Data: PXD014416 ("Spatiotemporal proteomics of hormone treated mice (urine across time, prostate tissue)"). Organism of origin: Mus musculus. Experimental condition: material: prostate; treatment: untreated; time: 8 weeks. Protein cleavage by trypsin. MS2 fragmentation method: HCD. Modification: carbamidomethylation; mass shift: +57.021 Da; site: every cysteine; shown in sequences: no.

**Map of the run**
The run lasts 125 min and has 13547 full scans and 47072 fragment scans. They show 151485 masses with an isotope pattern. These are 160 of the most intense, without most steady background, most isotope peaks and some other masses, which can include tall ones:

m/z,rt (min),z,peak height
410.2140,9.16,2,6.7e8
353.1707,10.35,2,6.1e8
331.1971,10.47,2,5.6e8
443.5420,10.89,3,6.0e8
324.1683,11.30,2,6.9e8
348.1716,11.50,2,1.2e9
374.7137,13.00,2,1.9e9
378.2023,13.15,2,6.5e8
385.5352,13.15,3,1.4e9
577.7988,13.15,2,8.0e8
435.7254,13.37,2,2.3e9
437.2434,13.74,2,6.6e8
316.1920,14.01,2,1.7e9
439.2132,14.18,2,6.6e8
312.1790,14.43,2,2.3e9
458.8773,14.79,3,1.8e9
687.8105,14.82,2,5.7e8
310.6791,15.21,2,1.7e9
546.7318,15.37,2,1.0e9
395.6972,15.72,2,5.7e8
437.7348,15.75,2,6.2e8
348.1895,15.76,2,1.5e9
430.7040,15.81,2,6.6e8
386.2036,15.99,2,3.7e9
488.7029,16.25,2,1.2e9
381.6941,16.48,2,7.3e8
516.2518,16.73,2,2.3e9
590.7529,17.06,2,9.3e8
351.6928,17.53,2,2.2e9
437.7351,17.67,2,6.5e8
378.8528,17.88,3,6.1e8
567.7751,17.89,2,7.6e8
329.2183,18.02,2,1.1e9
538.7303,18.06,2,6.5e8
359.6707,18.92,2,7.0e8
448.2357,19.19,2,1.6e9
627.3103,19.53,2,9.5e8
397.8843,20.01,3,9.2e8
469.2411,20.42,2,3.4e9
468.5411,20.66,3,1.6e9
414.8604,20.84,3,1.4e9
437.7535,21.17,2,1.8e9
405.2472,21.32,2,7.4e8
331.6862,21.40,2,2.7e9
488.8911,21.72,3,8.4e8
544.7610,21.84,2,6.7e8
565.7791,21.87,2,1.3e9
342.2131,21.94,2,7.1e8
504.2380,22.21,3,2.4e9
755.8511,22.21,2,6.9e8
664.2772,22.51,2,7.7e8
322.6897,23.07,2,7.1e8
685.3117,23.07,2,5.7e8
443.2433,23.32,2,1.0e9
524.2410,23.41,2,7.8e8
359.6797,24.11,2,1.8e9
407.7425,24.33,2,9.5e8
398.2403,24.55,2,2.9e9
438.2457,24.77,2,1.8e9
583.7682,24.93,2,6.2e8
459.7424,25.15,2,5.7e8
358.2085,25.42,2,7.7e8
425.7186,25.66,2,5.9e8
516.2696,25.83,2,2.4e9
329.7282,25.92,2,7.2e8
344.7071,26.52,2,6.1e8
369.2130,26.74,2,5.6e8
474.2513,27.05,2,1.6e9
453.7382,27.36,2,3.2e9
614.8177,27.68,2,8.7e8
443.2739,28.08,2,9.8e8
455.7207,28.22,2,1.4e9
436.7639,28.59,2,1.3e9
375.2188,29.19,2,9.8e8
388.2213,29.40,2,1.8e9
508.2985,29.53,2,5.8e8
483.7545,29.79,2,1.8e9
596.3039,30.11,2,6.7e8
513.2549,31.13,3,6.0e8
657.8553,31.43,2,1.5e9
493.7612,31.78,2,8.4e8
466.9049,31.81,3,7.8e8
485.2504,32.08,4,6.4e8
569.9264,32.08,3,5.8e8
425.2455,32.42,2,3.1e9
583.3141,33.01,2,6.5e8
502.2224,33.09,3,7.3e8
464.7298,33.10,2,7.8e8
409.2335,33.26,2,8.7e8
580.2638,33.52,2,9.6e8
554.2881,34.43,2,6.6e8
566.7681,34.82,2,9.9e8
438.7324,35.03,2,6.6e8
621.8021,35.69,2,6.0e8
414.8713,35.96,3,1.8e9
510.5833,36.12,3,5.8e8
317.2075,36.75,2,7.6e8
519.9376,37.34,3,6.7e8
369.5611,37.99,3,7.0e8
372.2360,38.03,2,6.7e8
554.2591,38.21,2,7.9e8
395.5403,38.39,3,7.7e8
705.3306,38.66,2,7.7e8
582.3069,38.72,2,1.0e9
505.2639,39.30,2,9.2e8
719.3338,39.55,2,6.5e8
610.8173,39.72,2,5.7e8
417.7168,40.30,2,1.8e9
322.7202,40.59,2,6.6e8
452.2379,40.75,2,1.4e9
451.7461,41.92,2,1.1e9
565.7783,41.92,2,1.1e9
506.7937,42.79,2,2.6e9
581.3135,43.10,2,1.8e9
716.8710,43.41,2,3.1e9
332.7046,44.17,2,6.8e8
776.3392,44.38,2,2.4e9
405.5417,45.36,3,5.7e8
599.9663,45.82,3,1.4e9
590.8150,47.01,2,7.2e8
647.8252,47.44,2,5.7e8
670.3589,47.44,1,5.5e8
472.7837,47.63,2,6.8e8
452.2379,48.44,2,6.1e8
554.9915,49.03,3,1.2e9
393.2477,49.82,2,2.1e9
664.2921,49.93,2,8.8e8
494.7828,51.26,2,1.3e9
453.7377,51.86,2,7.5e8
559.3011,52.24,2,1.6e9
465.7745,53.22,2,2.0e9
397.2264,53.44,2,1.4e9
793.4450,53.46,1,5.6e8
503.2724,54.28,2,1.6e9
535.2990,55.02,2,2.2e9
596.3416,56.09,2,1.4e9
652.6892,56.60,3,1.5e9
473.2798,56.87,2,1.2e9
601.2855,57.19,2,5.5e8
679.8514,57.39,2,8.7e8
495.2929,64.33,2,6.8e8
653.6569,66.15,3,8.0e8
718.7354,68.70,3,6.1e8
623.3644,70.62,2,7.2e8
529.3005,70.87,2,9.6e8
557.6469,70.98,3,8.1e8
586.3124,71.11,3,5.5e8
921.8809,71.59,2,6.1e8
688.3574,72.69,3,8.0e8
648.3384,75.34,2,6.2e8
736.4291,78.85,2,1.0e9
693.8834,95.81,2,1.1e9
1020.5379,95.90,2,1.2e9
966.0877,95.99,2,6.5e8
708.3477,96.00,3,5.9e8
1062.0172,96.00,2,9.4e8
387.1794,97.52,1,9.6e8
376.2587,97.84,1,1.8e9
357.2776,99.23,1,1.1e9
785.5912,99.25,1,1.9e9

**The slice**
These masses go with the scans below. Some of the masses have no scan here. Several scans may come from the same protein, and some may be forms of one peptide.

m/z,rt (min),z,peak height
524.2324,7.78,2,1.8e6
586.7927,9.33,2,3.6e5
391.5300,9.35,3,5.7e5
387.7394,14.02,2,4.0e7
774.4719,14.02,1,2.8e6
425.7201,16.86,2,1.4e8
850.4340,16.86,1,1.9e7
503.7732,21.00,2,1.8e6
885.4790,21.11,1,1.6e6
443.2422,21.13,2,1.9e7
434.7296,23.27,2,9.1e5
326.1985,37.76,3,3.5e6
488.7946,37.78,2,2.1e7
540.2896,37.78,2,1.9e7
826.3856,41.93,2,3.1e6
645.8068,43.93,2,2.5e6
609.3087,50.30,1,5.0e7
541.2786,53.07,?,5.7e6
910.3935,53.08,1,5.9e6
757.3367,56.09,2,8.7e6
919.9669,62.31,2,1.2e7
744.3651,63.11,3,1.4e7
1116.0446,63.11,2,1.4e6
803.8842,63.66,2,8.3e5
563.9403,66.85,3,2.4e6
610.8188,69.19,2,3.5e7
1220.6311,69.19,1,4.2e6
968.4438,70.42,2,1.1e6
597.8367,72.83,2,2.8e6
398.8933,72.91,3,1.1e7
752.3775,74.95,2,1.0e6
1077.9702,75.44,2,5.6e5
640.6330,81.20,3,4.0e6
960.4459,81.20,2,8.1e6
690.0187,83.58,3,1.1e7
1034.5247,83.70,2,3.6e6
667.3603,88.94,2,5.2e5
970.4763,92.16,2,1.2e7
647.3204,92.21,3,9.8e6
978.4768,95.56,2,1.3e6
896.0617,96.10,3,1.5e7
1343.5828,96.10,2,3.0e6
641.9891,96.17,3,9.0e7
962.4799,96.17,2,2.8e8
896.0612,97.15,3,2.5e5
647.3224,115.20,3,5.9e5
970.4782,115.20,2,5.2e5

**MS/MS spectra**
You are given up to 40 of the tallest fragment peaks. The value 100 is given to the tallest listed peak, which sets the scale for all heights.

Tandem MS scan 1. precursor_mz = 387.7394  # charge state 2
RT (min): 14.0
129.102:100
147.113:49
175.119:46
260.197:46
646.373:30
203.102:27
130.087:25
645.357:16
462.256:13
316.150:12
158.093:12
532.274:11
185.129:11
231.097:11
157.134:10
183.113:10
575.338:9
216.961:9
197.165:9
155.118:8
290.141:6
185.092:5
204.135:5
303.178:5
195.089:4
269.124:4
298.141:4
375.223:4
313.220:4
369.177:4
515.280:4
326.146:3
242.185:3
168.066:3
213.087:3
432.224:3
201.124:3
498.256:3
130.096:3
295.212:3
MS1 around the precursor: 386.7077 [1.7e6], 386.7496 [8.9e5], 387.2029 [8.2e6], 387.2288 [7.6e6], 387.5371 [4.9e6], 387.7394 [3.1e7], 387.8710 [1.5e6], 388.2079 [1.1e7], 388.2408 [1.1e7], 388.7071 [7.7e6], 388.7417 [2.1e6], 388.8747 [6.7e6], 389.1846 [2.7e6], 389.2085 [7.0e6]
Peak identities:
147.113 y1 +K
260.197 y2 +L
375.223 y3 +D
462.256 y4 +S
575.338 y5 +I
646.373 y6 +A
313.220 b3 +KAI
515.280 b5 +SD
129.102 y1-H2O
130.087 y1-NH3
242.185 y2-H2O
183.113 b2-NH3
295.212 b3-H2O
498.256 b5-NH3
298.141 internal ISD-H2O
316.150 internal ISD
Best hit: KAISDLK
Confidence in the match: 0.99
From: DnaJ homolog subfamily C member 3 (Dnajc3, Q91YW3)

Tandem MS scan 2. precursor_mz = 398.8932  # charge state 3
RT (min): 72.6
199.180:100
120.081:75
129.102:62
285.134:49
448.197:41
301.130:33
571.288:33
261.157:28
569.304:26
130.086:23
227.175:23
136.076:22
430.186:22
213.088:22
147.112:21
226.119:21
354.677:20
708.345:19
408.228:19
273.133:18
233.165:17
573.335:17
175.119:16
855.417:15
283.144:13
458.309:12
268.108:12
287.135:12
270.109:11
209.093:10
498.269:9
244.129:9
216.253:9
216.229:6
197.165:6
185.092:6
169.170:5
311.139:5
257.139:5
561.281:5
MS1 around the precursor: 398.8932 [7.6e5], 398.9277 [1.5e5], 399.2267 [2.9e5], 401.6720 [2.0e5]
Peak identities:
147.112 y1 +K
261.157 y2 +N
408.228 y3 +F
571.288 y4 +Y
708.345 y5 +H
354.677 y5++
855.417 y6 +F
227.175 b2 +IL
129.102 y1-H2O
130.086 y1-NH3
244.129 y2-NH3
199.180 a2
257.139 internal FH-CO
273.133 internal HY-CO
283.144 internal YF-CO
285.134 internal FH
301.130 internal HY
311.139 internal YF
448.197 internal FHY
561.281 internal LFHY
120.081 imm(F)
136.076 imm(Y)
Best hit: ILLFHYFNK
Confidence in the match: 0.99
From: Probasin (Pbsn, O08976)

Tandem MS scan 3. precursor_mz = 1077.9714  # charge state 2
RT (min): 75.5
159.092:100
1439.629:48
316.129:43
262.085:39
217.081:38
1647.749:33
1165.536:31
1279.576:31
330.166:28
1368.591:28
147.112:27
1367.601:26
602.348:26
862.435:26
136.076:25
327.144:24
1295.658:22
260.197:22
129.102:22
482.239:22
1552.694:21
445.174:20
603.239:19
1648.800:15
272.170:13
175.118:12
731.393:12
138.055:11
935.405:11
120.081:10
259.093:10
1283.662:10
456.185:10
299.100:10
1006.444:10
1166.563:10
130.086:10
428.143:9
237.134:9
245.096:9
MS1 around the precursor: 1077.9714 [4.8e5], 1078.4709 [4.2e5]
Peak identities:
147.112 y1 +K
260.197 y2 +L
602.348 y5 +NEV
731.393 y6 +E
862.435 y7 +M
1165.536 y10 +SSE
1279.576 y11 +N
1552.694 y13 +LC
603.239 b5
129.102 y1-H2O
130.086 y1-NH3
327.144 b3-H2O
456.185 b4-H2O
217.081 internal SE
259.093 internal EE
316.129 internal WE
159.092 imm(W)
Best hit: GTWEELCNSSEMENEVLK
Confidence in the match: 0.99
From: Fatty acid CoA ligase Acsl3 (Acsl3, Q9CZW4)

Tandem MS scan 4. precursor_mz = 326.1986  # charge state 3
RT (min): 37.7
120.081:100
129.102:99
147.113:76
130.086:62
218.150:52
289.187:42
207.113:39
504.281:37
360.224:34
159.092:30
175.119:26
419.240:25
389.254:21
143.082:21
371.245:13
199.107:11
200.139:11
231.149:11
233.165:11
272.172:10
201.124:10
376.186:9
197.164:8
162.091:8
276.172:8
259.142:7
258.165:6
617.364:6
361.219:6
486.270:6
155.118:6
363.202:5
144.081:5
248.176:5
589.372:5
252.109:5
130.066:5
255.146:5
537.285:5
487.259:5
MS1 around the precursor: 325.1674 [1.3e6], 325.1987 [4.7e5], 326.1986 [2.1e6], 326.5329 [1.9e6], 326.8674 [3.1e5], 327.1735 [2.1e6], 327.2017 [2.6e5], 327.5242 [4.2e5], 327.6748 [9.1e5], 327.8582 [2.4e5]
Peak identities:
147.113 y1 +K
218.150 y2 +A
289.187 y3 +A
360.224 y4 +A
276.172 b2 +KF
389.254 b3 +I
504.281 b4 +D
617.364 b5 +I
129.102 y1-H2O
130.086 y1-NH3
200.139 y2-H2O
201.124 y2-NH3
259.142 b2-NH3
371.245 b3-H2O
486.270 b4-H2O
487.259 b4-NH3
248.176 a2
589.372 a5
143.082 internal AA
376.186 internal FID
120.081 imm(F)
Best hit: KFIDIAAAK
Confidence in the match: 0.99
From: DnaJ homolog subfamily C member 3 (Dnajc3, Q91YW3)

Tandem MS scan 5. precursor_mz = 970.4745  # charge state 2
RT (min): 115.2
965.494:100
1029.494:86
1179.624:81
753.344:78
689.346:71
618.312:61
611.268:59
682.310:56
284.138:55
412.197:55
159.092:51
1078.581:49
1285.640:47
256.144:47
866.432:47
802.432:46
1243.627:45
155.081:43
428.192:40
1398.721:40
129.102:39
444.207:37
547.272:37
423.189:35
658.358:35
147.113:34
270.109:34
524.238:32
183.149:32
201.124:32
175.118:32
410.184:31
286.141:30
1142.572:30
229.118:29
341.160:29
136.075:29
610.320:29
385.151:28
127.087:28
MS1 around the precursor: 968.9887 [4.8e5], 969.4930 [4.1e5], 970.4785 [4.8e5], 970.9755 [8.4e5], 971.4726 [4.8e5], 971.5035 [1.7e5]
Peak identities:
147.113 y1 +K
423.189 y3 +M[+15.9949]E
524.238 y4 +T
611.268 y5 +S
682.310 y6 +A
753.344 y7 +A
866.432 y8 +L
1029.494 y9 +Y
1142.572 y10 +I
1243.627 y11 +T
229.118 b2 +ID
286.141 b3 +G
129.102 y1-H2O
547.272 y5-CH4SO
618.312 y6-CH4SO
689.346 y7-CH4SO
802.432 y8-CH4SO
965.494 y9-CH4SO
1078.581 y10-CH4SO
1179.624 y11-CH4SO
1398.721 b13-H2O
201.124 a2
270.109 internal DGP
341.160 internal GPW
412.197 internal PWQ
136.075 imm(Y)
159.092 imm(W)
Best hit: IDGPWQTIYLAASTM[+15.9949]EK
Confidence in the match: 0.99
From: Probasin (Pbsn, O08976)

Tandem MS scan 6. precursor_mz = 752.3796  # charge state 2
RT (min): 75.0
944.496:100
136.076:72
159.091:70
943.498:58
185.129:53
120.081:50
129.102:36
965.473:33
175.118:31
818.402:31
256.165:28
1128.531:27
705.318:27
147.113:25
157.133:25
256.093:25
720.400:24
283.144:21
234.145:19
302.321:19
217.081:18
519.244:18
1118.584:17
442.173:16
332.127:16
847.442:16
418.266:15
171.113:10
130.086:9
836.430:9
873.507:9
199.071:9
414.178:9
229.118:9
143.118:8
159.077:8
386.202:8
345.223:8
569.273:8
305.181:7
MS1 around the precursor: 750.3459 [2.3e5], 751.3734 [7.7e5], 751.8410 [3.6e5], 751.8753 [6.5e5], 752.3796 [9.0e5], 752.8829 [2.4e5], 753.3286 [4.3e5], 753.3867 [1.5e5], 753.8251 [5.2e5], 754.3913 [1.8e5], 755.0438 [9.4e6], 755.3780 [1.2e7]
Peak identities:
147.113 y1 +K
519.244 y4 +DEQ
705.318 y5 +W
818.402 y6 +L
185.129 b2 +LA
256.165 b3 +A
129.102 y1-H2O
130.086 y1-NH3
386.202 y3-H2O
569.273 b6-H2O
157.133 a2
332.127 internal AME
159.091 imm(W)
Best hit: LAAMEAVLWDEQK
Confidence in the match: 0.99
From: Trehalase (Treh, Q9JLT2)
Another precursor seems to contribute: IGNTGGMLDNILASK, charge 2, m/z 752.40; its peaks: b2 171.113, y2 234.145, y3 305.181, y4 418.266, y8 873.507, y11 1118.584

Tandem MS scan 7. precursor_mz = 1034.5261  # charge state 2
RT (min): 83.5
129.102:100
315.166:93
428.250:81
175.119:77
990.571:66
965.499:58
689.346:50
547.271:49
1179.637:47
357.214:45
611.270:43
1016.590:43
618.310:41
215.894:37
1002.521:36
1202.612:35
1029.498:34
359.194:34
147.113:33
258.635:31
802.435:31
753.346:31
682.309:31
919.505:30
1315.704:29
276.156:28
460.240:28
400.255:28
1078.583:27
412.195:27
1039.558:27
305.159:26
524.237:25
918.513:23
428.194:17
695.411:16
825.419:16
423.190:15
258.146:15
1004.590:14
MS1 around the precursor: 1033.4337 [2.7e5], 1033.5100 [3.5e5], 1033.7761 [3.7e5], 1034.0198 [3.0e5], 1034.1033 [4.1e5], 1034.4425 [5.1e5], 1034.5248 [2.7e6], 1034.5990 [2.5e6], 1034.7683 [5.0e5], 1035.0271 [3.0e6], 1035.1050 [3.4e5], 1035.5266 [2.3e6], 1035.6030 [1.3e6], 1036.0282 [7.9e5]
Relative to scan 5, the neutral mass is about 128.10 Da heavier. The peaks in common include scan 5's y1, y3, y4, y5, y6, y7 and y9. Moved by the same mass: that scan's b2 to 357.214 (b3 here).
Peak identities:
147.113 y1 +K
276.156 y2 +E
423.190 y3 +M[+15.9949]
524.237 y4 +T
611.270 y5 +S
682.309 y6 +A
753.346 y7 +A
1029.498 y9 +YL
357.214 b3 +KID
825.419 b7
1039.558 b9 +TI
1202.612 b10 +Y
1315.704 b11 +L
129.102 y1-H2O
258.146 y2-H2O
359.194 y3-CH4SO
460.240 y4-CH4SO
547.271 y5-CH4SO
618.310 y6-CH4SO
689.346 y7-CH4SO
802.435 y8-CH4SO
965.499 y9-CH4SO
1078.583 y10-CH4SO
1002.521 prec-CH4SO++
412.195 internal PWQ
Best hit: KIDGPWQTIYLAASTM[+15.9949]EK
Confidence in the match: 0.99
From: Probasin (Pbsn, O08976)

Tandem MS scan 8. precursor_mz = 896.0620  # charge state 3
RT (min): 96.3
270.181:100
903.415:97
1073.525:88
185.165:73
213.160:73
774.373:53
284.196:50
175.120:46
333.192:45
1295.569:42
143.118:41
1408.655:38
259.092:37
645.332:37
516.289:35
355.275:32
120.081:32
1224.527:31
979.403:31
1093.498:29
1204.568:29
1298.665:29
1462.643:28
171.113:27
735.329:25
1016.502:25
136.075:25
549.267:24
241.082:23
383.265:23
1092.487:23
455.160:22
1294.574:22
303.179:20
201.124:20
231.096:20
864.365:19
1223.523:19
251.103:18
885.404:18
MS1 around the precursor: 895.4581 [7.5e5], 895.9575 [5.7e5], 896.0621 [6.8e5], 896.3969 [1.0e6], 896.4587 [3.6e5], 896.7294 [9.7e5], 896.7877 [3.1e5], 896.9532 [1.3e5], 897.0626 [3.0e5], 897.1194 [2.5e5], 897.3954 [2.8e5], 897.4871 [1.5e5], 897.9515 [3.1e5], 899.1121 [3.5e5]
Peak identities:
175.120 y1 +R
303.179 y2 +Q
516.289 y4 +NV
645.332 y5 +E
774.373 y6 +E
903.415 y7 +E
1016.502 y8 +I
1073.525 y9 +G
1204.568 y10 +M
1462.643 y12 +EE
259.092 b2 +EE
1224.527 b10
885.404 y7-H2O
241.082 b2-H2O
231.096 a2
143.118 internal GI-CO
171.113 internal GI
120.081 imm(F)
Best hit: EEMTEFMNLVEEMGIEEENVQR
Confidence in the match: 0.99
From: Probasin (Pbsn, O08976)
Another precursor seems to contribute: VLGILAMIDEGETDWK, charge 2, m/z 895.46; its peaks: b2 213.160, b3 270.181, y2 333.192, b4 383.265, y4 549.267, y6 735.329, y8 979.403, y9 1092.487, y10 1223.523

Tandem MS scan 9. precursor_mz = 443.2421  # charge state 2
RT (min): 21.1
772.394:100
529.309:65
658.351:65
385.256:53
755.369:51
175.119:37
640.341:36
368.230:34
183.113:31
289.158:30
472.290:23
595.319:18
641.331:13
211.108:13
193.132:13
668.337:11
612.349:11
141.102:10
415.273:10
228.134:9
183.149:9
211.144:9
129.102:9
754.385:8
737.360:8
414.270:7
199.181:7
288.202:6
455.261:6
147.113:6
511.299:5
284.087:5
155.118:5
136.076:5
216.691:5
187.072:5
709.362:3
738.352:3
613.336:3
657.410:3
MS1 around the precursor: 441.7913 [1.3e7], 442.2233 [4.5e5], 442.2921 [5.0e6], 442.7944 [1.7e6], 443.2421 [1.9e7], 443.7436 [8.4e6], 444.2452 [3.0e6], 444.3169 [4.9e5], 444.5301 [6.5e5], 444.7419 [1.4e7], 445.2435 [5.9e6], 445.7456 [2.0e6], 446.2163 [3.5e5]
Peak identities:
175.119 y1 +R
288.202 y2 +L
385.256 y3 +P
472.290 y4 +S
529.309 y5 +G
658.351 y6 +E
772.394 y7 +N
228.134 b2 +IN
368.230 y3-NH3
455.261 y4-NH3
511.299 y5-H2O
640.341 y6-H2O
641.331 y6-NH3
754.385 y7-H2O
755.369 y7-NH3
211.108 b2-NH3
183.149 internal PL-CO
187.072 internal EG
211.144 internal PL
Best hit: INEGSPLR
Confidence in the match: 0.99
From: Probasin (Pbsn, O08976)

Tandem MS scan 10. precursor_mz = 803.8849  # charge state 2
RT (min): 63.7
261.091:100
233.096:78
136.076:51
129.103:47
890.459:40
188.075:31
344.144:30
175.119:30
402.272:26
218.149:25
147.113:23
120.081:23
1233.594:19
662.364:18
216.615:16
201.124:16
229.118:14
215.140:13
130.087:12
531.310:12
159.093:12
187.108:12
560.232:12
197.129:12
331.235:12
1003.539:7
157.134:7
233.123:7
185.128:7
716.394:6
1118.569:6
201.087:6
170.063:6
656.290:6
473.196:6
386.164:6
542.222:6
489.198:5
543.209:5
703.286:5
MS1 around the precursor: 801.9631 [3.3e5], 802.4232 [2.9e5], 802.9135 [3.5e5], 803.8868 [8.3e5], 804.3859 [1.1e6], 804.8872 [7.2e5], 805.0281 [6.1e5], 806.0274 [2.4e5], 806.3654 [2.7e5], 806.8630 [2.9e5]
Peak identities:
147.113 y1 +K
218.149 y2 +A
331.235 y3 +I
402.272 y4 +A
531.310 y5 +E
716.394 y7 +NA
890.459 y9 +SS
1003.539 y10 +L
1118.569 y11 +D
1233.594 y12 +D
261.091 b2 +ME
489.198 b4 +ID
129.103 y1-H2O
130.087 y1-NH3
201.124 y2-NH3
233.096 a2
157.134 internal AI-CO
185.128 internal AI
201.087 internal AE
229.118 internal ID
344.144 internal IDD
386.164 internal NAEA
Best hit: MEIDDLSSNAEAIAK
Confidence in the match: 0.99
From: Myosin-8 (Myh8, P13542)

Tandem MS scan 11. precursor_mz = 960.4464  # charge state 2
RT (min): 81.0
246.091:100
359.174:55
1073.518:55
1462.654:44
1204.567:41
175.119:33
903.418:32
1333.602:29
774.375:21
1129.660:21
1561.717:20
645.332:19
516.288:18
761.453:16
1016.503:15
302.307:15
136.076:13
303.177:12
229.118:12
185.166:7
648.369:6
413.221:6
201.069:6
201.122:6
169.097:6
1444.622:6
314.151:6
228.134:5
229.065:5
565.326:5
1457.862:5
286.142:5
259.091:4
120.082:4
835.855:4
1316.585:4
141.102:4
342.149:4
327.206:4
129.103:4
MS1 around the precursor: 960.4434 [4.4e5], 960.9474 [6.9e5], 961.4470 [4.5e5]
Compared with scan 8, the neutral mass is about 766.29 Da lighter. Recurring here: scan 8's y4, y5, y6, y7, y8, y9, y10 and y12.
Peak identities:
175.119 y1 +R
303.177 y2 +Q
516.288 y4 +NV
645.332 y5 +E
774.375 y6 +E
903.418 y7 +E
1016.503 y8 +I
1073.518 y9 +G
1204.567 y10 +M
1333.602 y11 +E
1462.654 y12 +E
1561.717 y13 +V
246.091 b2 +MN
359.174 b3 +L
1316.585 y11-NH3
229.065 b2-NH3
342.149 b3-NH3
201.122 internal VE-CO
228.134 internal NL
229.118 internal VE
259.091 internal EE
327.206 internal NLV
Best hit: MNLVEEMGIEEENVQR
Confidence in the match: 0.99
From: Probasin (Pbsn, O08976)

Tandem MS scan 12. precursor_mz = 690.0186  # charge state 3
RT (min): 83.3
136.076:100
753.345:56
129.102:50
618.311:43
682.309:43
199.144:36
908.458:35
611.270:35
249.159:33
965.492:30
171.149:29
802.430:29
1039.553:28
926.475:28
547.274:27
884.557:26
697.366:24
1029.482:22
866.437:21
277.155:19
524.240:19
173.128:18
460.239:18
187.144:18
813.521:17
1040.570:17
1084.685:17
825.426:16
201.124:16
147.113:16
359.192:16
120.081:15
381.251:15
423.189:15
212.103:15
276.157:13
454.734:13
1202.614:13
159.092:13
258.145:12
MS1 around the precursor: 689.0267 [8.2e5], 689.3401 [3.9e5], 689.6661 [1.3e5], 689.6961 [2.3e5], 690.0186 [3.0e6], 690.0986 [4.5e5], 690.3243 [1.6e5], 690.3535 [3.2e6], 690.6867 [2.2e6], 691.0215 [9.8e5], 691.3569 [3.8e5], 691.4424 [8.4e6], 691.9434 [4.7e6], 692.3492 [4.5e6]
Same neutral mass as scan 7, at another charge and at about the same time. The peaks in common include that scan's y1, y2, y3, y4, y5, y6, y7 and y9.
Peak identities:
147.113 y1 +K
276.157 y2 +E
423.189 y3 +M[+15.9949]
212.103 y3++
524.240 y4 +T
611.270 y5 +S
682.309 y6 +A
753.345 y7 +A
866.437 y8 +L
1029.482 y9 +Y
697.366 b6
825.426 b7 +Q
926.475 b8 +T
1039.553 b9 +I
1202.614 b10 +Y
129.102 y1-H2O
258.145 y2-H2O
359.192 y3-CH4SO
460.239 y4-CH4SO
547.274 y5-CH4SO
618.311 y6-CH4SO
802.430 y8-CH4SO
965.492 y9-CH4SO
908.458 b8-H2O
454.734 b8-H2O++
249.159 internal IY-CO
277.155 internal IY
136.076 imm(Y)
159.092 imm(W)
Best hit: KIDGPWQTIYLAASTM[+15.9949]EK
Confidence in the match: 0.99
From: Probasin (Pbsn, O08976)

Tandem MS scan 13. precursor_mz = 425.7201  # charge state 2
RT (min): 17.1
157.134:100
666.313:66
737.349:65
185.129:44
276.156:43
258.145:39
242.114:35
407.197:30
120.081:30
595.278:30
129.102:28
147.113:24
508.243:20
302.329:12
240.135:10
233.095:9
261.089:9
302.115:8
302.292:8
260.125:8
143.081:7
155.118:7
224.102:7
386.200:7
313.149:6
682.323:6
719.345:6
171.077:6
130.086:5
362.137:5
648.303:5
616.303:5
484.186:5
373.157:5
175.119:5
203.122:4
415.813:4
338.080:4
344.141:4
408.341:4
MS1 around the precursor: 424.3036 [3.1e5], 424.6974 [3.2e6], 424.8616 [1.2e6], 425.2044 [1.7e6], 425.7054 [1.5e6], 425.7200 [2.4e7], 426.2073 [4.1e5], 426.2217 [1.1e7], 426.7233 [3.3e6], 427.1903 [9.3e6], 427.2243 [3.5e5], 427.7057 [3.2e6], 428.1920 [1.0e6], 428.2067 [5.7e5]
Peak identities:
147.113 y1 +K
276.156 y2 +E
407.197 y3 +M
508.243 y4 +T
595.278 y5 +S
666.313 y6 +A
737.349 y7 +A
185.129 b2 +LA
129.102 y1-H2O
130.086 y1-NH3
258.145 y2-H2O
648.303 y6-H2O
719.345 y7-H2O
157.134 a2
143.081 internal AA
233.095 internal TM
242.114 internal AST-H2O
260.125 internal AST
261.089 internal ME
362.137 internal TME
Best hit: LAASTMEK
Confidence in the match: 0.99
From: Probasin (Pbsn, O08976)

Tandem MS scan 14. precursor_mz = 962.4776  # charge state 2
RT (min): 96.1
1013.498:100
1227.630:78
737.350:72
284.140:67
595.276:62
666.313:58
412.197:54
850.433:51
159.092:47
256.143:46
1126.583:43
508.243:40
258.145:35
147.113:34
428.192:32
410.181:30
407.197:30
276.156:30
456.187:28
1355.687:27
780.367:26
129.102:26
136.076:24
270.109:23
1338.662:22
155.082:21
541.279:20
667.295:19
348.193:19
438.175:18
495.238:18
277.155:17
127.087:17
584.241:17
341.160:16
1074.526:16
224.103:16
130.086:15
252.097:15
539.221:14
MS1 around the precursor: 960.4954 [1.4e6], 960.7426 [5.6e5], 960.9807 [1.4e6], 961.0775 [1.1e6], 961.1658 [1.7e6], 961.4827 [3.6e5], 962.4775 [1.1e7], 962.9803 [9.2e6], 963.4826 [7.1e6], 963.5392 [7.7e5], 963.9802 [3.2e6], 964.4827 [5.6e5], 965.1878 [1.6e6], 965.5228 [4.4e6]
Relative to scan 5, this peptide measures about 15.99 Da lighter. The peaks in common include scan 5's y1. Shifted by that mass: that scan's y3 to 407.197, y4 to 508.243, y5 to 595.276, y6 to 666.313, y7 to 737.350.
Peak identities:
147.113 y1 +K
276.156 y2 +E
407.197 y3 +M
508.243 y4 +T
595.276 y5 +S
666.313 y6 +A
737.350 y7 +A
850.433 y8 +L
1013.498 y9 +Y
1126.583 y10 +I
1227.630 y11 +T
1355.687 y12 +Q
1074.526 b9
129.102 y1-H2O
130.086 y1-NH3
1338.662 y12-NH3
780.367 b7-H2O
258.145 a3
127.087 internal GP-CO
155.082 internal GP
256.143 internal PW-CO
270.109 internal DGP
277.155 internal IY
284.140 internal PW
341.160 internal GPW
348.193 internal YLA
412.197 internal PWQ
456.187 internal DGPW
136.076 imm(Y)
159.092 imm(W)
Best hit: IDGPWQTIYLAASTMEK
Confidence in the match: 0.99
From: Probasin (Pbsn, O08976)

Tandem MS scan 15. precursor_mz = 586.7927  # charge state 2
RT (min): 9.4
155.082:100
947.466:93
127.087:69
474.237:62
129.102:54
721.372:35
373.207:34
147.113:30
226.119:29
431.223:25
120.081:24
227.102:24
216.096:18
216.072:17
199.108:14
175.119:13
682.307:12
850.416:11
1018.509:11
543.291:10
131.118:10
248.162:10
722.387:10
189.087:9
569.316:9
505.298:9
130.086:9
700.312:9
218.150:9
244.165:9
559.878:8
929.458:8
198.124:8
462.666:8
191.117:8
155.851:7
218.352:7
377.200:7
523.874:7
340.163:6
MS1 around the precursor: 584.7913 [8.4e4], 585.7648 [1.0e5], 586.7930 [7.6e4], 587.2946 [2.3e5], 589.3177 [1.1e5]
Peak identities:
147.113 y1 +K
248.162 y2 +T
377.200 y3 +E
505.298 y4 +K
721.372 y6 +SE
850.416 y7 +E
947.466 y8 +P
474.237 y8++
1018.509 y9 +A
155.082 b2 +GP
226.119 b3 +A
129.102 y1-H2O
130.086 y1-NH3
929.458 y8-H2O
127.087 a2
198.124 a3
199.108 internal PE-CO
227.102 internal PE
700.312 internal PESEKE
Best hit: GPAPESEKETK
Confidence in the match: 0.99
From: Mast cell carboxypeptidase A (Cpa3, P15089)

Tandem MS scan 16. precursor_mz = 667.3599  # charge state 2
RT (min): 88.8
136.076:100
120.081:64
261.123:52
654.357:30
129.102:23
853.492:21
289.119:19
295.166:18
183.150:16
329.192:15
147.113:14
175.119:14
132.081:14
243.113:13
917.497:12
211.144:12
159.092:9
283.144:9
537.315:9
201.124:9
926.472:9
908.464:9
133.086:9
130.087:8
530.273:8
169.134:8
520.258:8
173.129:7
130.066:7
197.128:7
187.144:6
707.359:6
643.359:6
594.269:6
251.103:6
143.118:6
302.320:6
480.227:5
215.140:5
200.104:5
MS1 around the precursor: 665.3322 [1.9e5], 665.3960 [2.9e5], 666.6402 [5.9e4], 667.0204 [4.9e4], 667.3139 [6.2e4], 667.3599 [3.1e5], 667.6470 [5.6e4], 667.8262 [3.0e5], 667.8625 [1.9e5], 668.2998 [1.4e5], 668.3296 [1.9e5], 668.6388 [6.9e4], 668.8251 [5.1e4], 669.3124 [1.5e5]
Peak identities:
295.166 y2 +YL
926.472 b8
908.464 b8-H2O
136.076 imm(Y)
159.092 imm(W)
Best hit: KIDGPWQTIYL
Confidence in the match: 0.60
Also possible: other, probability 0.40
From: Probasin (Pbsn, O08976), if the peptide is right

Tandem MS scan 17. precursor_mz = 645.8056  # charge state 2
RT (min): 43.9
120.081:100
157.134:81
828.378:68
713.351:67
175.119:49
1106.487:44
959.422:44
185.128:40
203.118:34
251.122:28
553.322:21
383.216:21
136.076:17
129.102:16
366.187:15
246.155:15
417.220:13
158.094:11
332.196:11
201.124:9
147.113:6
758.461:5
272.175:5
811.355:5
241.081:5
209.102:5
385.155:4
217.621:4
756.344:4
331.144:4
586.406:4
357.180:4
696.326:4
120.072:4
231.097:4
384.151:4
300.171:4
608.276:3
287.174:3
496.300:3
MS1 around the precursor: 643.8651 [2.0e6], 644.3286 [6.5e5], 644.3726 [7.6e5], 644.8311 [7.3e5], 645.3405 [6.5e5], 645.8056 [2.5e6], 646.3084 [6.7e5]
Peak identities:
175.119 y1 +R
246.155 y2 +A
383.216 y3 +H
496.300 y4 +I
553.322 y5 +G
713.351 y6 +C
357.180 y6++
828.378 y7 +D
959.422 y8 +M
1106.487 y9 +F
185.128 b2 +AI
332.196 b3 +F
158.094 y1-NH3
366.187 y3-NH3
696.326 y6-NH3
811.355 y7-NH3
157.134 a2
209.102 internal HA
331.144 internal CGI
120.081 imm(F)
Best hit: AIFMDCGIHAR
Confidence in the match: 0.99
From: Mast cell carboxypeptidase A (Cpa3, P15089)

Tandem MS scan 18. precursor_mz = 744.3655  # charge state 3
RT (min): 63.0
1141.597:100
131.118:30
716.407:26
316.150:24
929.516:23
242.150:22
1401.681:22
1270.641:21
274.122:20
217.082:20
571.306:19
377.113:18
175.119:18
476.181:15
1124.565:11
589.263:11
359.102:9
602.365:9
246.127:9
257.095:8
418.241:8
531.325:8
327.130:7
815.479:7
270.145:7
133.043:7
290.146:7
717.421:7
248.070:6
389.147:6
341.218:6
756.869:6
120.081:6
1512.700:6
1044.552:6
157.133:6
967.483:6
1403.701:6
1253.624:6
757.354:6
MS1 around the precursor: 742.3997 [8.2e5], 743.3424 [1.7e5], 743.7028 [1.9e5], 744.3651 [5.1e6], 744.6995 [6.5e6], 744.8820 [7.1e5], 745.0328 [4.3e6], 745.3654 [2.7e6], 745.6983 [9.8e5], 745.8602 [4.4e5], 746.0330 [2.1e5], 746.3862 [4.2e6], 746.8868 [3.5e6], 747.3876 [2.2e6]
Peak identities:
175.119 y1 +R
290.146 y2 +D
418.241 y3 +K
531.325 y4 +L
602.365 y5 +A
716.407 y6 +N
815.479 y7 +V
929.516 y8 +N
1044.552 y9 +D
1141.597 y10 +P
571.306 y10++
1270.641 y11 +E
1401.681 y12 +M
274.122 b2 +IC
589.263 b5 +SEV
1124.565 y10-NH3
1253.624 y11-NH3
1512.700 y13-NH3
246.127 a2
217.082 internal SE
242.150 internal LQ
248.070 internal CS
316.150 internal SEV
327.130 internal PDN
341.218 internal VLQ
359.102 internal CSE-H2O
377.113 internal CSE
389.147 internal QME
476.181 internal CSEV
133.043 imm(C(cam))
Best hit: ICSEVLQMEPDNVNALKDR
Confidence in the match: 0.99
From: DnaJ homolog subfamily C member 3 (Dnajc3, Q91YW3)

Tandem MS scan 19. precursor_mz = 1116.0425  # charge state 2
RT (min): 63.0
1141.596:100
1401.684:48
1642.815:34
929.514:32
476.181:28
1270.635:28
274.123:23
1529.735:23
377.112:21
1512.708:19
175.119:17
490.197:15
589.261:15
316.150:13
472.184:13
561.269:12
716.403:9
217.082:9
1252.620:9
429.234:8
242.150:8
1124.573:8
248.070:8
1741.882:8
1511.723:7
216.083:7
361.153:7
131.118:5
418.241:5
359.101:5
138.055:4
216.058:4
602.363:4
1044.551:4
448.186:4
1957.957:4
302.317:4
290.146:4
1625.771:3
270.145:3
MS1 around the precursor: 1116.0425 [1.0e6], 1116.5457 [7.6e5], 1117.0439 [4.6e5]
Same neutral mass as scan 18, in a different charge state and at about the same time. Shared peaks include that scan's y3, y5, y6, y8, y9, y10, y11 and y12.
Peak identities:
175.119 y1 +R
290.146 y2 +D
418.241 y3 +K
602.363 y5 +AL
716.403 y6 +N
929.514 y8 +NV
1044.551 y9 +D
1141.596 y10 +P
1270.635 y11 +E
1401.684 y12 +M
1529.735 y13 +Q
1642.815 y14 +L
1741.882 y15 +V
1957.957 y17 +SE
274.123 b2 +IC
361.153 b3 +S
490.197 b4 +E
589.261 b5 +V
1124.573 y10-NH3
1252.620 y11-H2O
1511.723 y13-H2O
1512.708 y13-NH3
1625.771 y14-NH3
472.184 b4-H2O
561.269 a5
217.082 internal SE
242.150 internal LQ
248.070 internal CS
316.150 internal SEV
359.101 internal CSE-H2O
377.112 internal CSE
429.234 internal SEVL
476.181 internal CSEV
Best hit: ICSEVLQMEPDNVNALKDR
Confidence in the match: 0.99
From: DnaJ homolog subfamily C member 3 (Dnajc3, Q91YW3)

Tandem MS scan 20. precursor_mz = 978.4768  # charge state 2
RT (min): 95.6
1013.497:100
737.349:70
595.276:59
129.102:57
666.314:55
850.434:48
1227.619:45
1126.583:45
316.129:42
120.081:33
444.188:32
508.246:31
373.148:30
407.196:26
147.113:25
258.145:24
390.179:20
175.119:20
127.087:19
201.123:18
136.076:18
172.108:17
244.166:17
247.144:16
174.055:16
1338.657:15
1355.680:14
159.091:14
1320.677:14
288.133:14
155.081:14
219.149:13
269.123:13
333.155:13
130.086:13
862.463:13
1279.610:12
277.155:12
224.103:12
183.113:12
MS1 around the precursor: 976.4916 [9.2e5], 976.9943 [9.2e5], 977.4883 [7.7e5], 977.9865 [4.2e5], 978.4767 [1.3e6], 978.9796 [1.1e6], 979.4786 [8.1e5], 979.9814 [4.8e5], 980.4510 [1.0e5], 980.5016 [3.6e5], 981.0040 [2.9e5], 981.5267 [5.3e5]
Against scan 14, the neutral mass is about 32.00 Da heavier. Recurring here: that scan's y5, y6, y7, y8, y9, y10, y11 and y12.
Peak identities:
147.113 y1 +K
407.196 y3 +ME
508.246 y4 +T
595.276 y5 +S
666.314 y6 +A
737.349 y7 +A
850.434 y8 +L
1013.497 y9 +Y
1126.583 y10 +I
1227.619 y11 +T
1355.680 y12 +Q
129.102 y1-H2O
130.086 y1-NH3
1338.657 y12-NH3
201.123 a2
258.145 a3
127.087 internal GP-CO
155.081 internal GP
277.155 internal IY
288.133 internal PW[+31.9898]-CO
316.129 internal PW[+31.9898]
373.148 internal GPW[+31.9898]
444.188 internal PW[+31.9898]Q
136.076 imm(Y)
159.091 imm(W)
Best hit: IDGPW[+31.9898]QTIYLAASTMEK
Confidence in the match: 0.85
Also possible: other, probability 0.15
From: Probasin (Pbsn, O08976)

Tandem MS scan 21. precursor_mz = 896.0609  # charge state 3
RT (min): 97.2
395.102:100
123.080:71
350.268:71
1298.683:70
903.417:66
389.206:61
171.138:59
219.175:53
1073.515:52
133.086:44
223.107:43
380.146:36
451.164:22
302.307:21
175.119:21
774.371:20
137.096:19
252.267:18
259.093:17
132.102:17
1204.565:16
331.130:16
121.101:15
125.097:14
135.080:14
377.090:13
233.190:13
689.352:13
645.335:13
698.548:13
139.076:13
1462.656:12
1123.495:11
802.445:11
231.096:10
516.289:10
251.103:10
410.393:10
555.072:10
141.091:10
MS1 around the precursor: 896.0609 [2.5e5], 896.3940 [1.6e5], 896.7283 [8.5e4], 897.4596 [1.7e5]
Same precursor as scan 8. Recurring here: scan 8's y1, y4, y5, y6, y7, y9, y10 and y12.
Peak identities:
175.119 y1 +R
516.289 y4 +NVQ
645.335 y5 +E
774.371 y6 +E
903.417 y7 +E
1073.515 y9 +GI
1204.565 y10 +M
1462.656 y12 +EE
259.093 b2 +EE
231.096 a2
Best hit: EEMTEFMNLVEEMGIEEENVQR
Confidence in the match: 0.90
From: Probasin (Pbsn, O08976)

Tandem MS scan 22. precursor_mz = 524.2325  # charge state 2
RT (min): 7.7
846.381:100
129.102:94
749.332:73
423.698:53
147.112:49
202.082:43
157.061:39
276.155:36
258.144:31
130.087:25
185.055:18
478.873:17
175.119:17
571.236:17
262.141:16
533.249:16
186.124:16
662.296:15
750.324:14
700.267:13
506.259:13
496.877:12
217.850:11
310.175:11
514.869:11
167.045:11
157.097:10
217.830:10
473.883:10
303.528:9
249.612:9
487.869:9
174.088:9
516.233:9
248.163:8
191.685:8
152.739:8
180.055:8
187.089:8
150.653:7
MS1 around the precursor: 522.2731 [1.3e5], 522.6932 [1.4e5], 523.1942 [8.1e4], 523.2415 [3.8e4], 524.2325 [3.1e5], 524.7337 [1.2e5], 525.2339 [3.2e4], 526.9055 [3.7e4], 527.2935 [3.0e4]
Peak identities:
147.112 y1 +K
276.155 y2 +E
533.249 y4 +QE
662.296 y5 +E
749.332 y6 +S
846.381 y7 +P
423.698 y7++
202.082 b2 +SN
129.102 y1-H2O
130.087 y1-NH3
258.144 y2-H2O
516.233 y4-NH3
185.055 b2-NH3
174.088 a2
571.236 internal PSEQE
Best hit: SNPSEQEEK
Confidence in the match: 0.99
From: DnaJ homolog subfamily C member 3 (Dnajc3, Q91YW3)

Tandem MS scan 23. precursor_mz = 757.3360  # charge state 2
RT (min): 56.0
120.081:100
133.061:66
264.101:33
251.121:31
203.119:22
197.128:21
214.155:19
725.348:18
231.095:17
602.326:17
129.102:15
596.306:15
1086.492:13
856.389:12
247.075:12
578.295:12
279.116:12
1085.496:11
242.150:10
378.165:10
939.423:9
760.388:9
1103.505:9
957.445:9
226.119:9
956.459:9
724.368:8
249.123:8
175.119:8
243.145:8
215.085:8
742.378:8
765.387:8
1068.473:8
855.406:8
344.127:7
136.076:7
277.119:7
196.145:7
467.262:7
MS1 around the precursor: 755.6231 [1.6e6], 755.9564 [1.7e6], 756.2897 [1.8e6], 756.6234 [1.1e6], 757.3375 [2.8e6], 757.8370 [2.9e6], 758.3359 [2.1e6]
Peak identities:
133.061 y1 +N
264.101 y2 +M
242.150 b2 +QL
742.378 b6
1103.505 b9 +MTE
247.075 y2-NH3
467.262 b4-NH3
596.306 b5-NH3
724.368 b6-H2O
725.348 b6-NH3
855.406 b7-H2O
856.389 b7-NH3
956.459 b8-H2O
1085.496 b9-H2O
214.155 a2
243.145 internal NK
249.123 internal EF-CO
251.121 internal FM-CO
277.119 internal EF
279.116 internal FM
378.165 internal TEF
120.081 imm(F)
1086.492 b9-H2O 13C
Best hit: QLNKEEMTEFMN
Confidence in the match: 0.90
From: Probasin (Pbsn, O08976)

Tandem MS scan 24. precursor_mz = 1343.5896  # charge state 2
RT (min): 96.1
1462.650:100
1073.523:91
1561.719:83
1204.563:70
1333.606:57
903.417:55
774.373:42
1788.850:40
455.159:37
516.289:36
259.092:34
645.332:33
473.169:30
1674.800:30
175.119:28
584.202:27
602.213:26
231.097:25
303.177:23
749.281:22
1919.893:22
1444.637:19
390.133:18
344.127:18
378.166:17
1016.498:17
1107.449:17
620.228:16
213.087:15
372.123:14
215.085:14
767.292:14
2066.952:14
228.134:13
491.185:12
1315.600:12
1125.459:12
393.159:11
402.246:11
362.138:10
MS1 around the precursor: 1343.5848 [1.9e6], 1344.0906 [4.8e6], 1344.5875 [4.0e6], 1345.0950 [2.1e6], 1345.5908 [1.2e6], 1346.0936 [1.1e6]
The same neutral mass as scan 8, in a different charge state and at about the same time. Recurring here: scan 8's y4, y5, y6, y7, y8, y9, y10 and y12.
Peak identities:
175.119 y1 +R
303.177 y2 +Q
402.246 y3 +V
516.289 y4 +N
645.332 y5 +E
774.373 y6 +E
903.417 y7 +E
1016.498 y8 +I
1073.523 y9 +G
1204.563 y10 +M
1333.606 y11 +E
1462.650 y12 +E
1561.719 y13 +V
1674.800 y14 +L
1788.850 y15 +N
1919.893 y16 +M
2066.952 y17 +F
259.092 b2 +EE
390.133 b3 +M
491.185 b4 +T
620.228 b5 +E
767.292 b6 +F
1125.459 b9 +MNL
1315.600 y11-H2O
1444.637 y12-H2O
372.123 b3-H2O
473.169 b4-H2O
602.213 b5-H2O
749.281 b6-H2O
1107.449 b9-H2O
231.097 a2
362.138 a3
228.134 internal NL
378.166 internal TEF
393.159 internal FMN
Best hit: EEMTEFMNLVEEMGIEEENVQR
Confidence in the match: 0.99
From: Probasin (Pbsn, O08976)

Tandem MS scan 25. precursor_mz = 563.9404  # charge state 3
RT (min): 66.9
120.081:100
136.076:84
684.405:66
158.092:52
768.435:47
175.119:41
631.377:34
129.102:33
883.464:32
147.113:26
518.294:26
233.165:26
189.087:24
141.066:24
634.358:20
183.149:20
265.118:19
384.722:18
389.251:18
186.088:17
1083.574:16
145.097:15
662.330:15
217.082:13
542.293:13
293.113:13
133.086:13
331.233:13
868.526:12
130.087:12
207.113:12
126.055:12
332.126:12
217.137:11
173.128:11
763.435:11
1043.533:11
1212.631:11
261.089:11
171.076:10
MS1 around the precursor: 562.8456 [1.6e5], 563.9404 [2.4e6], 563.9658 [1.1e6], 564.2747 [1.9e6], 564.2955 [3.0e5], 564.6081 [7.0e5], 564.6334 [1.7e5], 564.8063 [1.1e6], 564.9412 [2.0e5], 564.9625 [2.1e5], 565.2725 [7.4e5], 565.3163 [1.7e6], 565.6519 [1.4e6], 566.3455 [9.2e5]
Peak identities:
175.119 y1 +R
389.251 y3 +TL
518.294 y4 +E
631.377 y5 +L
768.435 y6 +H
384.722 y6++
883.464 y7 +D
1083.574 y9 +SL
542.293 y9++
1212.631 y10 +E
186.088 b2 +NA
662.330 y11-H2O++
332.126 b3-NH3
158.092 a2
189.087 internal ES-CO
217.082 internal ES
265.118 internal YE-CO
293.113 internal YE
136.076 imm(Y)
Best hit: NAYEESLDHLETLR
Confidence in the match: 0.99
From: Myosin-8 (Myh8, P13542)

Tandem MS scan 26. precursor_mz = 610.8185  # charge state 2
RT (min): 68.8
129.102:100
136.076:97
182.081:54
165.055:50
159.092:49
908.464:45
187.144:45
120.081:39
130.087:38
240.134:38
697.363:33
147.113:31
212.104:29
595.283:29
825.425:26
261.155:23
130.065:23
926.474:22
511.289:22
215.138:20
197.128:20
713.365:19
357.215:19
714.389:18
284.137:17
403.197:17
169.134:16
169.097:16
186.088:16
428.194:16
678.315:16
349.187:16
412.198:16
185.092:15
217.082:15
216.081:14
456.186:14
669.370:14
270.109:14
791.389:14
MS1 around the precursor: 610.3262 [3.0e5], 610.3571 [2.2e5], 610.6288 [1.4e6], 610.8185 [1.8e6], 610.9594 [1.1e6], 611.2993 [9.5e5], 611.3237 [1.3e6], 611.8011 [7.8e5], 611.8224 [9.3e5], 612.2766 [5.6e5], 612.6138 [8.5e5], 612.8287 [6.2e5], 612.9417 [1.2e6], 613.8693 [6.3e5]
Relative to scan 12, the neutral mass is about 847.41 Da lighter. The peaks in common include that scan's b6, b7 and b8.
Peak identities:
182.081 y1 +Y
357.215 b3 +KID
511.289 b5 +GP
697.363 b6 +W
349.187 b6++
825.425 b7 +Q
926.474 b8 +T
908.464 b8-H2O
669.370 a6
270.109 internal DGP
412.198 internal PWQ
456.186 internal DGPW
136.076 imm(Y)
159.092 imm(W)
Best hit: KIDGPWQTIY
Confidence in the match: 0.99
From: Probasin (Pbsn, O08976)

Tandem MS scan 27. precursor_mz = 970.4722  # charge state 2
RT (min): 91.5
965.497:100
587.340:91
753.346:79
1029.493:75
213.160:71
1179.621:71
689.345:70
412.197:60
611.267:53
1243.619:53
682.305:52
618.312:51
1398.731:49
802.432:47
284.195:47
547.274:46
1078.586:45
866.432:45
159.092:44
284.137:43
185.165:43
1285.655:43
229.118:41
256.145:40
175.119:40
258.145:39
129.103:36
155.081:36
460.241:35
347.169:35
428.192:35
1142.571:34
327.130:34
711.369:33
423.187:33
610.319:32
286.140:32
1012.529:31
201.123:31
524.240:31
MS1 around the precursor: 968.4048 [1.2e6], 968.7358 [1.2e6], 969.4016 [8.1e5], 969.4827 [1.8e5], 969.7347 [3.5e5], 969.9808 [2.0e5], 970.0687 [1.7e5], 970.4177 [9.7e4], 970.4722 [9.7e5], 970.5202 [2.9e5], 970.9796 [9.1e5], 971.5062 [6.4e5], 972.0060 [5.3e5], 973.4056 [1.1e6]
The same precursor as scan 5, but 24 min earlier. Recurring here: that scan's y4, y5, y6, y7, y8, y9, y10 and y11.
Peak identities:
423.187 y3 +M[+15.9949]EK
524.240 y4 +T
611.267 y5 +S
682.305 y6 +A
753.346 y7 +A
866.432 y8 +L
1029.493 y9 +Y
1142.571 y10 +I
1243.619 y11 +T
229.118 b2 +ID
286.140 b3 +G
129.103 y1-H2O
460.241 y4-CH4SO
547.274 y5-CH4SO
618.312 y6-CH4SO
689.345 y7-CH4SO
802.432 y8-CH4SO
965.497 y9-CH4SO
1179.621 y11-CH4SO
201.123 a2
258.145 a3
412.197 internal PWQ
159.092 imm(W)
Best hit: IDGPWQTIYLAASTM[+15.9949]EK
Confidence in the match: 0.99
From: Probasin (Pbsn, O08976)
Another precursor seems to contribute: VEGSAVICLTSLTFTTNK, charge 2, m/z 971.01; its peaks: y5 610.319, y6 711.369, y9 1012.529, y12 1398.731

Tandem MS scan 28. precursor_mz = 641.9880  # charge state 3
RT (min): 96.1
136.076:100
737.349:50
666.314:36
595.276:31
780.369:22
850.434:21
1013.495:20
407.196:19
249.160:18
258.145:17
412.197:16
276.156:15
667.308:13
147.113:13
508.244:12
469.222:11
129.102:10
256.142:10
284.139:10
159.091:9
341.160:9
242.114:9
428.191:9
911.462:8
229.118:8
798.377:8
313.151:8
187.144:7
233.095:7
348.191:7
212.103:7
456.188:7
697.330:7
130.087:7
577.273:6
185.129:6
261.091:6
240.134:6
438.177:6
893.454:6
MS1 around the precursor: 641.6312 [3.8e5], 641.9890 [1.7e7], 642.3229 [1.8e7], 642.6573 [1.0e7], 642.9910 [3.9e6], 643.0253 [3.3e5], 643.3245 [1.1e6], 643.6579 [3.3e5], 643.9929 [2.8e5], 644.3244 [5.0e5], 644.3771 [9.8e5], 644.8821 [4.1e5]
Same neutral mass as scan 14, at another charge and at about the same time. Shared peaks include scan 14's y2, y3, y4, y5, y6, y7, y8 and y9.
Peak identities:
147.113 y1 +K
276.156 y2 +E
407.196 y3 +M
508.244 y4 +T
595.276 y5 +S
666.314 y6 +A
737.349 y7 +A
850.434 y8 +L
1013.495 y9 +Y
229.118 b2 +ID
697.330 b6
798.377 b7 +T
911.462 b8 +I
129.102 y1-H2O
130.087 y1-NH3
780.369 b7-H2O
893.454 b8-H2O
258.145 a3
185.129 internal LA
233.095 internal TM
256.142 internal PW-CO
261.091 internal ME
284.139 internal PW
341.160 internal GPW
348.191 internal YLA
412.197 internal PWQ
456.188 internal DGPW
469.222 internal GPWQ
136.076 imm(Y)
159.091 imm(W)
Best hit: IDGPWQTIYLAASTMEK
Confidence in the match: 0.99
From: Probasin (Pbsn, O08976)

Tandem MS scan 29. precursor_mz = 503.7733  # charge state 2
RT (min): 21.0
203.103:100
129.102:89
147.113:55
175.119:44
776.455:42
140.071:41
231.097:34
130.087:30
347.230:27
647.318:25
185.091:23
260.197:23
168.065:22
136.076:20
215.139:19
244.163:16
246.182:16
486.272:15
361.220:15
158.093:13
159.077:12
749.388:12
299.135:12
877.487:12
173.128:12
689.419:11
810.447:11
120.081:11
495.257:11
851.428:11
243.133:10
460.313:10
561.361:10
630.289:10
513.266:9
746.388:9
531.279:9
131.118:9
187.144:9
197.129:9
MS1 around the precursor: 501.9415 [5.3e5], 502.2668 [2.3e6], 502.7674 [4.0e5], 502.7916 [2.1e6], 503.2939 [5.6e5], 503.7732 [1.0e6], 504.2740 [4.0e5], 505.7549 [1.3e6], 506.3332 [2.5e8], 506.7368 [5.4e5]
Peak identities:
147.113 y1 +K
246.182 y2 +V
347.230 y3 +T
460.313 y4 +L
561.361 y5 +T
689.419 y7 +GA
776.455 y8 +S
231.097 b2 +TE
129.102 y1-H2O
130.087 y1-NH3
203.103 a2
495.257 prec-NH3++
Best hit: TESGATLTVK
Confidence in the match: 0.99
From: Myosin-8 (Myh8, P13542)

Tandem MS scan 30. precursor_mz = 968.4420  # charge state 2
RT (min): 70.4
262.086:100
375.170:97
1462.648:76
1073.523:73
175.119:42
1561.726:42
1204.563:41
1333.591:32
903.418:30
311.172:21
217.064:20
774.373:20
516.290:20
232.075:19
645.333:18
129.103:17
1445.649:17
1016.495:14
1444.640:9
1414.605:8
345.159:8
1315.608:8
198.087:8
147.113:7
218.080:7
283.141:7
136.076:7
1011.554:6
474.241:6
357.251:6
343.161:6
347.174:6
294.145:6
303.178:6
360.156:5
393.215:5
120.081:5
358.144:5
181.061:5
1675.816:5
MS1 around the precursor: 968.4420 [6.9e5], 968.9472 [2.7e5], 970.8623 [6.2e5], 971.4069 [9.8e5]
Against scan 11, this peptide measures about 15.99 Da heavier. Shared peaks include scan 11's y5, y6, y7, y8, y9, y10, y12 and y13. Shifted by that mass: scan 11's b2 to 262.086, b3 to 375.170.
Peak identities:
175.119 y1 +R
303.178 y2 +Q
516.290 y4 +NV
645.333 y5 +E
774.373 y6 +E
903.418 y7 +E
1016.495 y8 +I
1073.523 y9 +G
1204.563 y10 +M
1462.648 y12 +EE
1561.726 y13 +V
262.086 b2 +M[+15.9949]N
375.170 b3 +L
474.241 b4 +V
1444.640 y12-H2O
198.087 b2-CH4SO
311.172 b3-CH4SO
358.144 b3-NH3
347.174 a3
343.161 internal ENV
Best hit: M[+15.9949]NLVEEMGIEEENVQR
Confidence in the match: 0.99
From: Probasin (Pbsn, O08976)

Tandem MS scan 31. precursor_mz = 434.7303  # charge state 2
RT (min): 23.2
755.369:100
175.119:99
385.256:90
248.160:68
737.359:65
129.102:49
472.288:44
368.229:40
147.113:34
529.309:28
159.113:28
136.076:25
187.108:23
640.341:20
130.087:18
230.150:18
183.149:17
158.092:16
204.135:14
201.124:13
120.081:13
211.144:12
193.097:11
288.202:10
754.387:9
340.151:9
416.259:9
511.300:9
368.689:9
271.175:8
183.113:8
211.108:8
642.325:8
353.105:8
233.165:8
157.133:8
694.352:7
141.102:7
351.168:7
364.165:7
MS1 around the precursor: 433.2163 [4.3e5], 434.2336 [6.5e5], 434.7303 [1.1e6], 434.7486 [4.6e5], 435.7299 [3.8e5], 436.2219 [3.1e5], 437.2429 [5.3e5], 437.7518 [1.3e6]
Against scan 9, this peptide measures about 17.02 Da lighter. The peaks in common include that scan's y1, y2, y3, y4 and y5. Shifted by that mass: that scan's b2 to 211.108, y7 to 755.369.
Peak identities:
175.119 y1 +R
288.202 y2 +L
385.256 y3 +P
472.288 y4 +S
529.309 y5 +G
755.369 y7 +N[-17.0265]E
211.108 b2 +IN[-17.0265]
340.151 b3 +E
158.092 y1-NH3
271.175 y2-NH3
368.229 y3-NH3
511.300 y5-H2O
640.341 y6-H2O
737.359 y7-H2O
193.097 b2-H2O
183.113 a2
183.149 internal PL-CO
211.144 internal PL
Best hit: IN[-17.0265]EGSPLR
Confidence in the match: 0.75
Also possible: other, probability 0.25
From: Probasin (Pbsn, O08976), if the peptide is right

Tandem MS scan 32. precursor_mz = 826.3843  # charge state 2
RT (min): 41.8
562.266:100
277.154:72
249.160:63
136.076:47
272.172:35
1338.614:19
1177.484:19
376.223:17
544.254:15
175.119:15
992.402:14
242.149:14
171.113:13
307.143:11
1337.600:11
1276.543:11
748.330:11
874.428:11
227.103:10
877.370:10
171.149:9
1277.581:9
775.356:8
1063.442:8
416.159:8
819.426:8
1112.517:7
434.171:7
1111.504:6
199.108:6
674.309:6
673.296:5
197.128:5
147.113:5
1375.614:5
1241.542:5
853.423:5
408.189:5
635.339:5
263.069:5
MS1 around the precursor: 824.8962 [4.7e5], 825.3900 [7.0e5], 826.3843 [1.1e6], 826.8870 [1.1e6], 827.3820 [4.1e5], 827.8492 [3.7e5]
Peak identities:
147.113 y1 +K
307.143 y2 +C
408.189 y3 +T
562.266 y5 +PG
748.330 y7 +GE
877.370 y8 +E
992.402 y9 +D
1063.442 y10 +A
1177.484 y11 +N
1276.543 y12 +V
1375.614 y13 +V
277.154 b2 +YL
376.223 b3 +V
544.254 y5-H2O
673.296 y6-H2O
249.160 a2
199.108 internal EP-CO
227.103 internal EP
416.159 internal PGTC
136.076 imm(Y)
Best hit: YLVVNADEGEPGTCK
Confidence in the match: 0.99
From: NADH dehydrogenase [ubiquinone] flavoprotein 1, mitochondrial (Ndufv1, Q91YT0)

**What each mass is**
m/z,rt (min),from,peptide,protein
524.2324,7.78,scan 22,SNPSEQEEK,Dnajc3
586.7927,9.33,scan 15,GPAPESEKETK,Cpa3
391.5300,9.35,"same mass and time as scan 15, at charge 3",GPAPESEKETK,Cpa3
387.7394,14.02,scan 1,KAISDLK,Dnajc3
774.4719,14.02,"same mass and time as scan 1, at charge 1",KAISDLK,Dnajc3
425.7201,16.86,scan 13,LAASTMEK,Pbsn
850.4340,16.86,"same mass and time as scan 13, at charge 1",LAASTMEK,Pbsn
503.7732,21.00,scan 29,TESGATLTVK,Myh8
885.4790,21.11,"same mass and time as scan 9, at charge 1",INEGSPLR,Pbsn
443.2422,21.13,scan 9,INEGSPLR,Pbsn
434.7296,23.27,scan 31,IN[-17.0265]EGSPLR (uncertain),"Pbsn, if the peptide is right"
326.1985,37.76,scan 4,KFIDIAAAK,Dnajc3
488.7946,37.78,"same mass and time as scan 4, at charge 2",KFIDIAAAK,Dnajc3
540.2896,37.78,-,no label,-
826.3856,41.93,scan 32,YLVVNADEGEPGTCK,Ndufv1
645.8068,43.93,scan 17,AIFMDCGIHAR,Cpa3
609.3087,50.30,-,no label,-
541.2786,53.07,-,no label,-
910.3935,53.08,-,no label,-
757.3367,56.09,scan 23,QLNKEEMTEFMN,Pbsn
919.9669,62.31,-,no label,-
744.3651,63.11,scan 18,ICSEVLQMEPDNVNALKDR,Dnajc3
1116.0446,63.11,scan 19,ICSEVLQMEPDNVNALKDR,Dnajc3
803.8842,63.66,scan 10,MEIDDLSSNAEAIAK,Myh8
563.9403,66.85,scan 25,NAYEESLDHLETLR,Myh8
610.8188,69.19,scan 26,KIDGPWQTIY,Pbsn
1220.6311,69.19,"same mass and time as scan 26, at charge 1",KIDGPWQTIY,Pbsn
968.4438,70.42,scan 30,M[+15.9949]NLVEEMGIEEENVQR,Pbsn
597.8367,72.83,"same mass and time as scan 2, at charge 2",ILLFHYFNK,Pbsn
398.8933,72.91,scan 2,ILLFHYFNK,Pbsn
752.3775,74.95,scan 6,LAAMEAVLWDEQK,Treh
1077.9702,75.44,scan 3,GTWEELCNSSEMENEVLK,Acsl3
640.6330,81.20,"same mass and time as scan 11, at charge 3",MNLVEEMGIEEENVQR,Pbsn
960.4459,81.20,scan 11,MNLVEEMGIEEENVQR,Pbsn
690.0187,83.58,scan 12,KIDGPWQTIYLAASTM[+15.9949]EK,Pbsn
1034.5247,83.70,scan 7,KIDGPWQTIYLAASTM[+15.9949]EK,Pbsn
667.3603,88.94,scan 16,KIDGPWQTIYL (uncertain),"Pbsn, if the peptide is right"
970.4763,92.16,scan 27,IDGPWQTIYLAASTM[+15.9949]EK,Pbsn
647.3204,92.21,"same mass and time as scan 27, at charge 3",IDGPWQTIYLAASTM[+15.9949]EK,Pbsn
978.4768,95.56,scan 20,IDGPW[+31.9898]QTIYLAASTMEK,Pbsn
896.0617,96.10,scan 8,EEMTEFMNLVEEMGIEEENVQR,Pbsn
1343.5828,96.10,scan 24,EEMTEFMNLVEEMGIEEENVQR,Pbsn
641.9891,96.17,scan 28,IDGPWQTIYLAASTMEK,Pbsn
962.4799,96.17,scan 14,IDGPWQTIYLAASTMEK,Pbsn
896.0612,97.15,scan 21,EEMTEFMNLVEEMGIEEENVQR,Pbsn
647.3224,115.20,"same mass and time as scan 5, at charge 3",IDGPWQTIYLAASTM[+15.9949]EK,Pbsn
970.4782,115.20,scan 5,IDGPWQTIYLAASTM[+15.9949]EK,Pbsn

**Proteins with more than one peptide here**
- Scans 1, 4, 18, 19 and 22: 4 peptides of DnaJ homolog subfamily C member 3 (Dnajc3, Q91YW3). These scans cover residues 134-142, 206-212, 328-346 and 438-446 of its 504 residues.
- Scans 2, 5, 7, 8, 9, 11, 12, 13, 14, 20, 21, 23, 24, 26, 27, 28 and 30: 9 peptides of Probasin (Pbsn, O08976). These scans cover residues 25-50, 110-118 and 136-161 of its 174 residues. Scans 16 and 31 may belong here too.
- Scans 10, 25 and 29: 3 peptides of Myosin-8 (Myh8, P13542). These scans cover residues 66-75, 1229-1243 and 1489-1502 of its 1937 residues.
- Scans 15 and 17: 2 peptides of Mast cell carboxypeptidase A (Cpa3, P15089). These scans cover residues 168-178 and 274-284 of its 417 residues.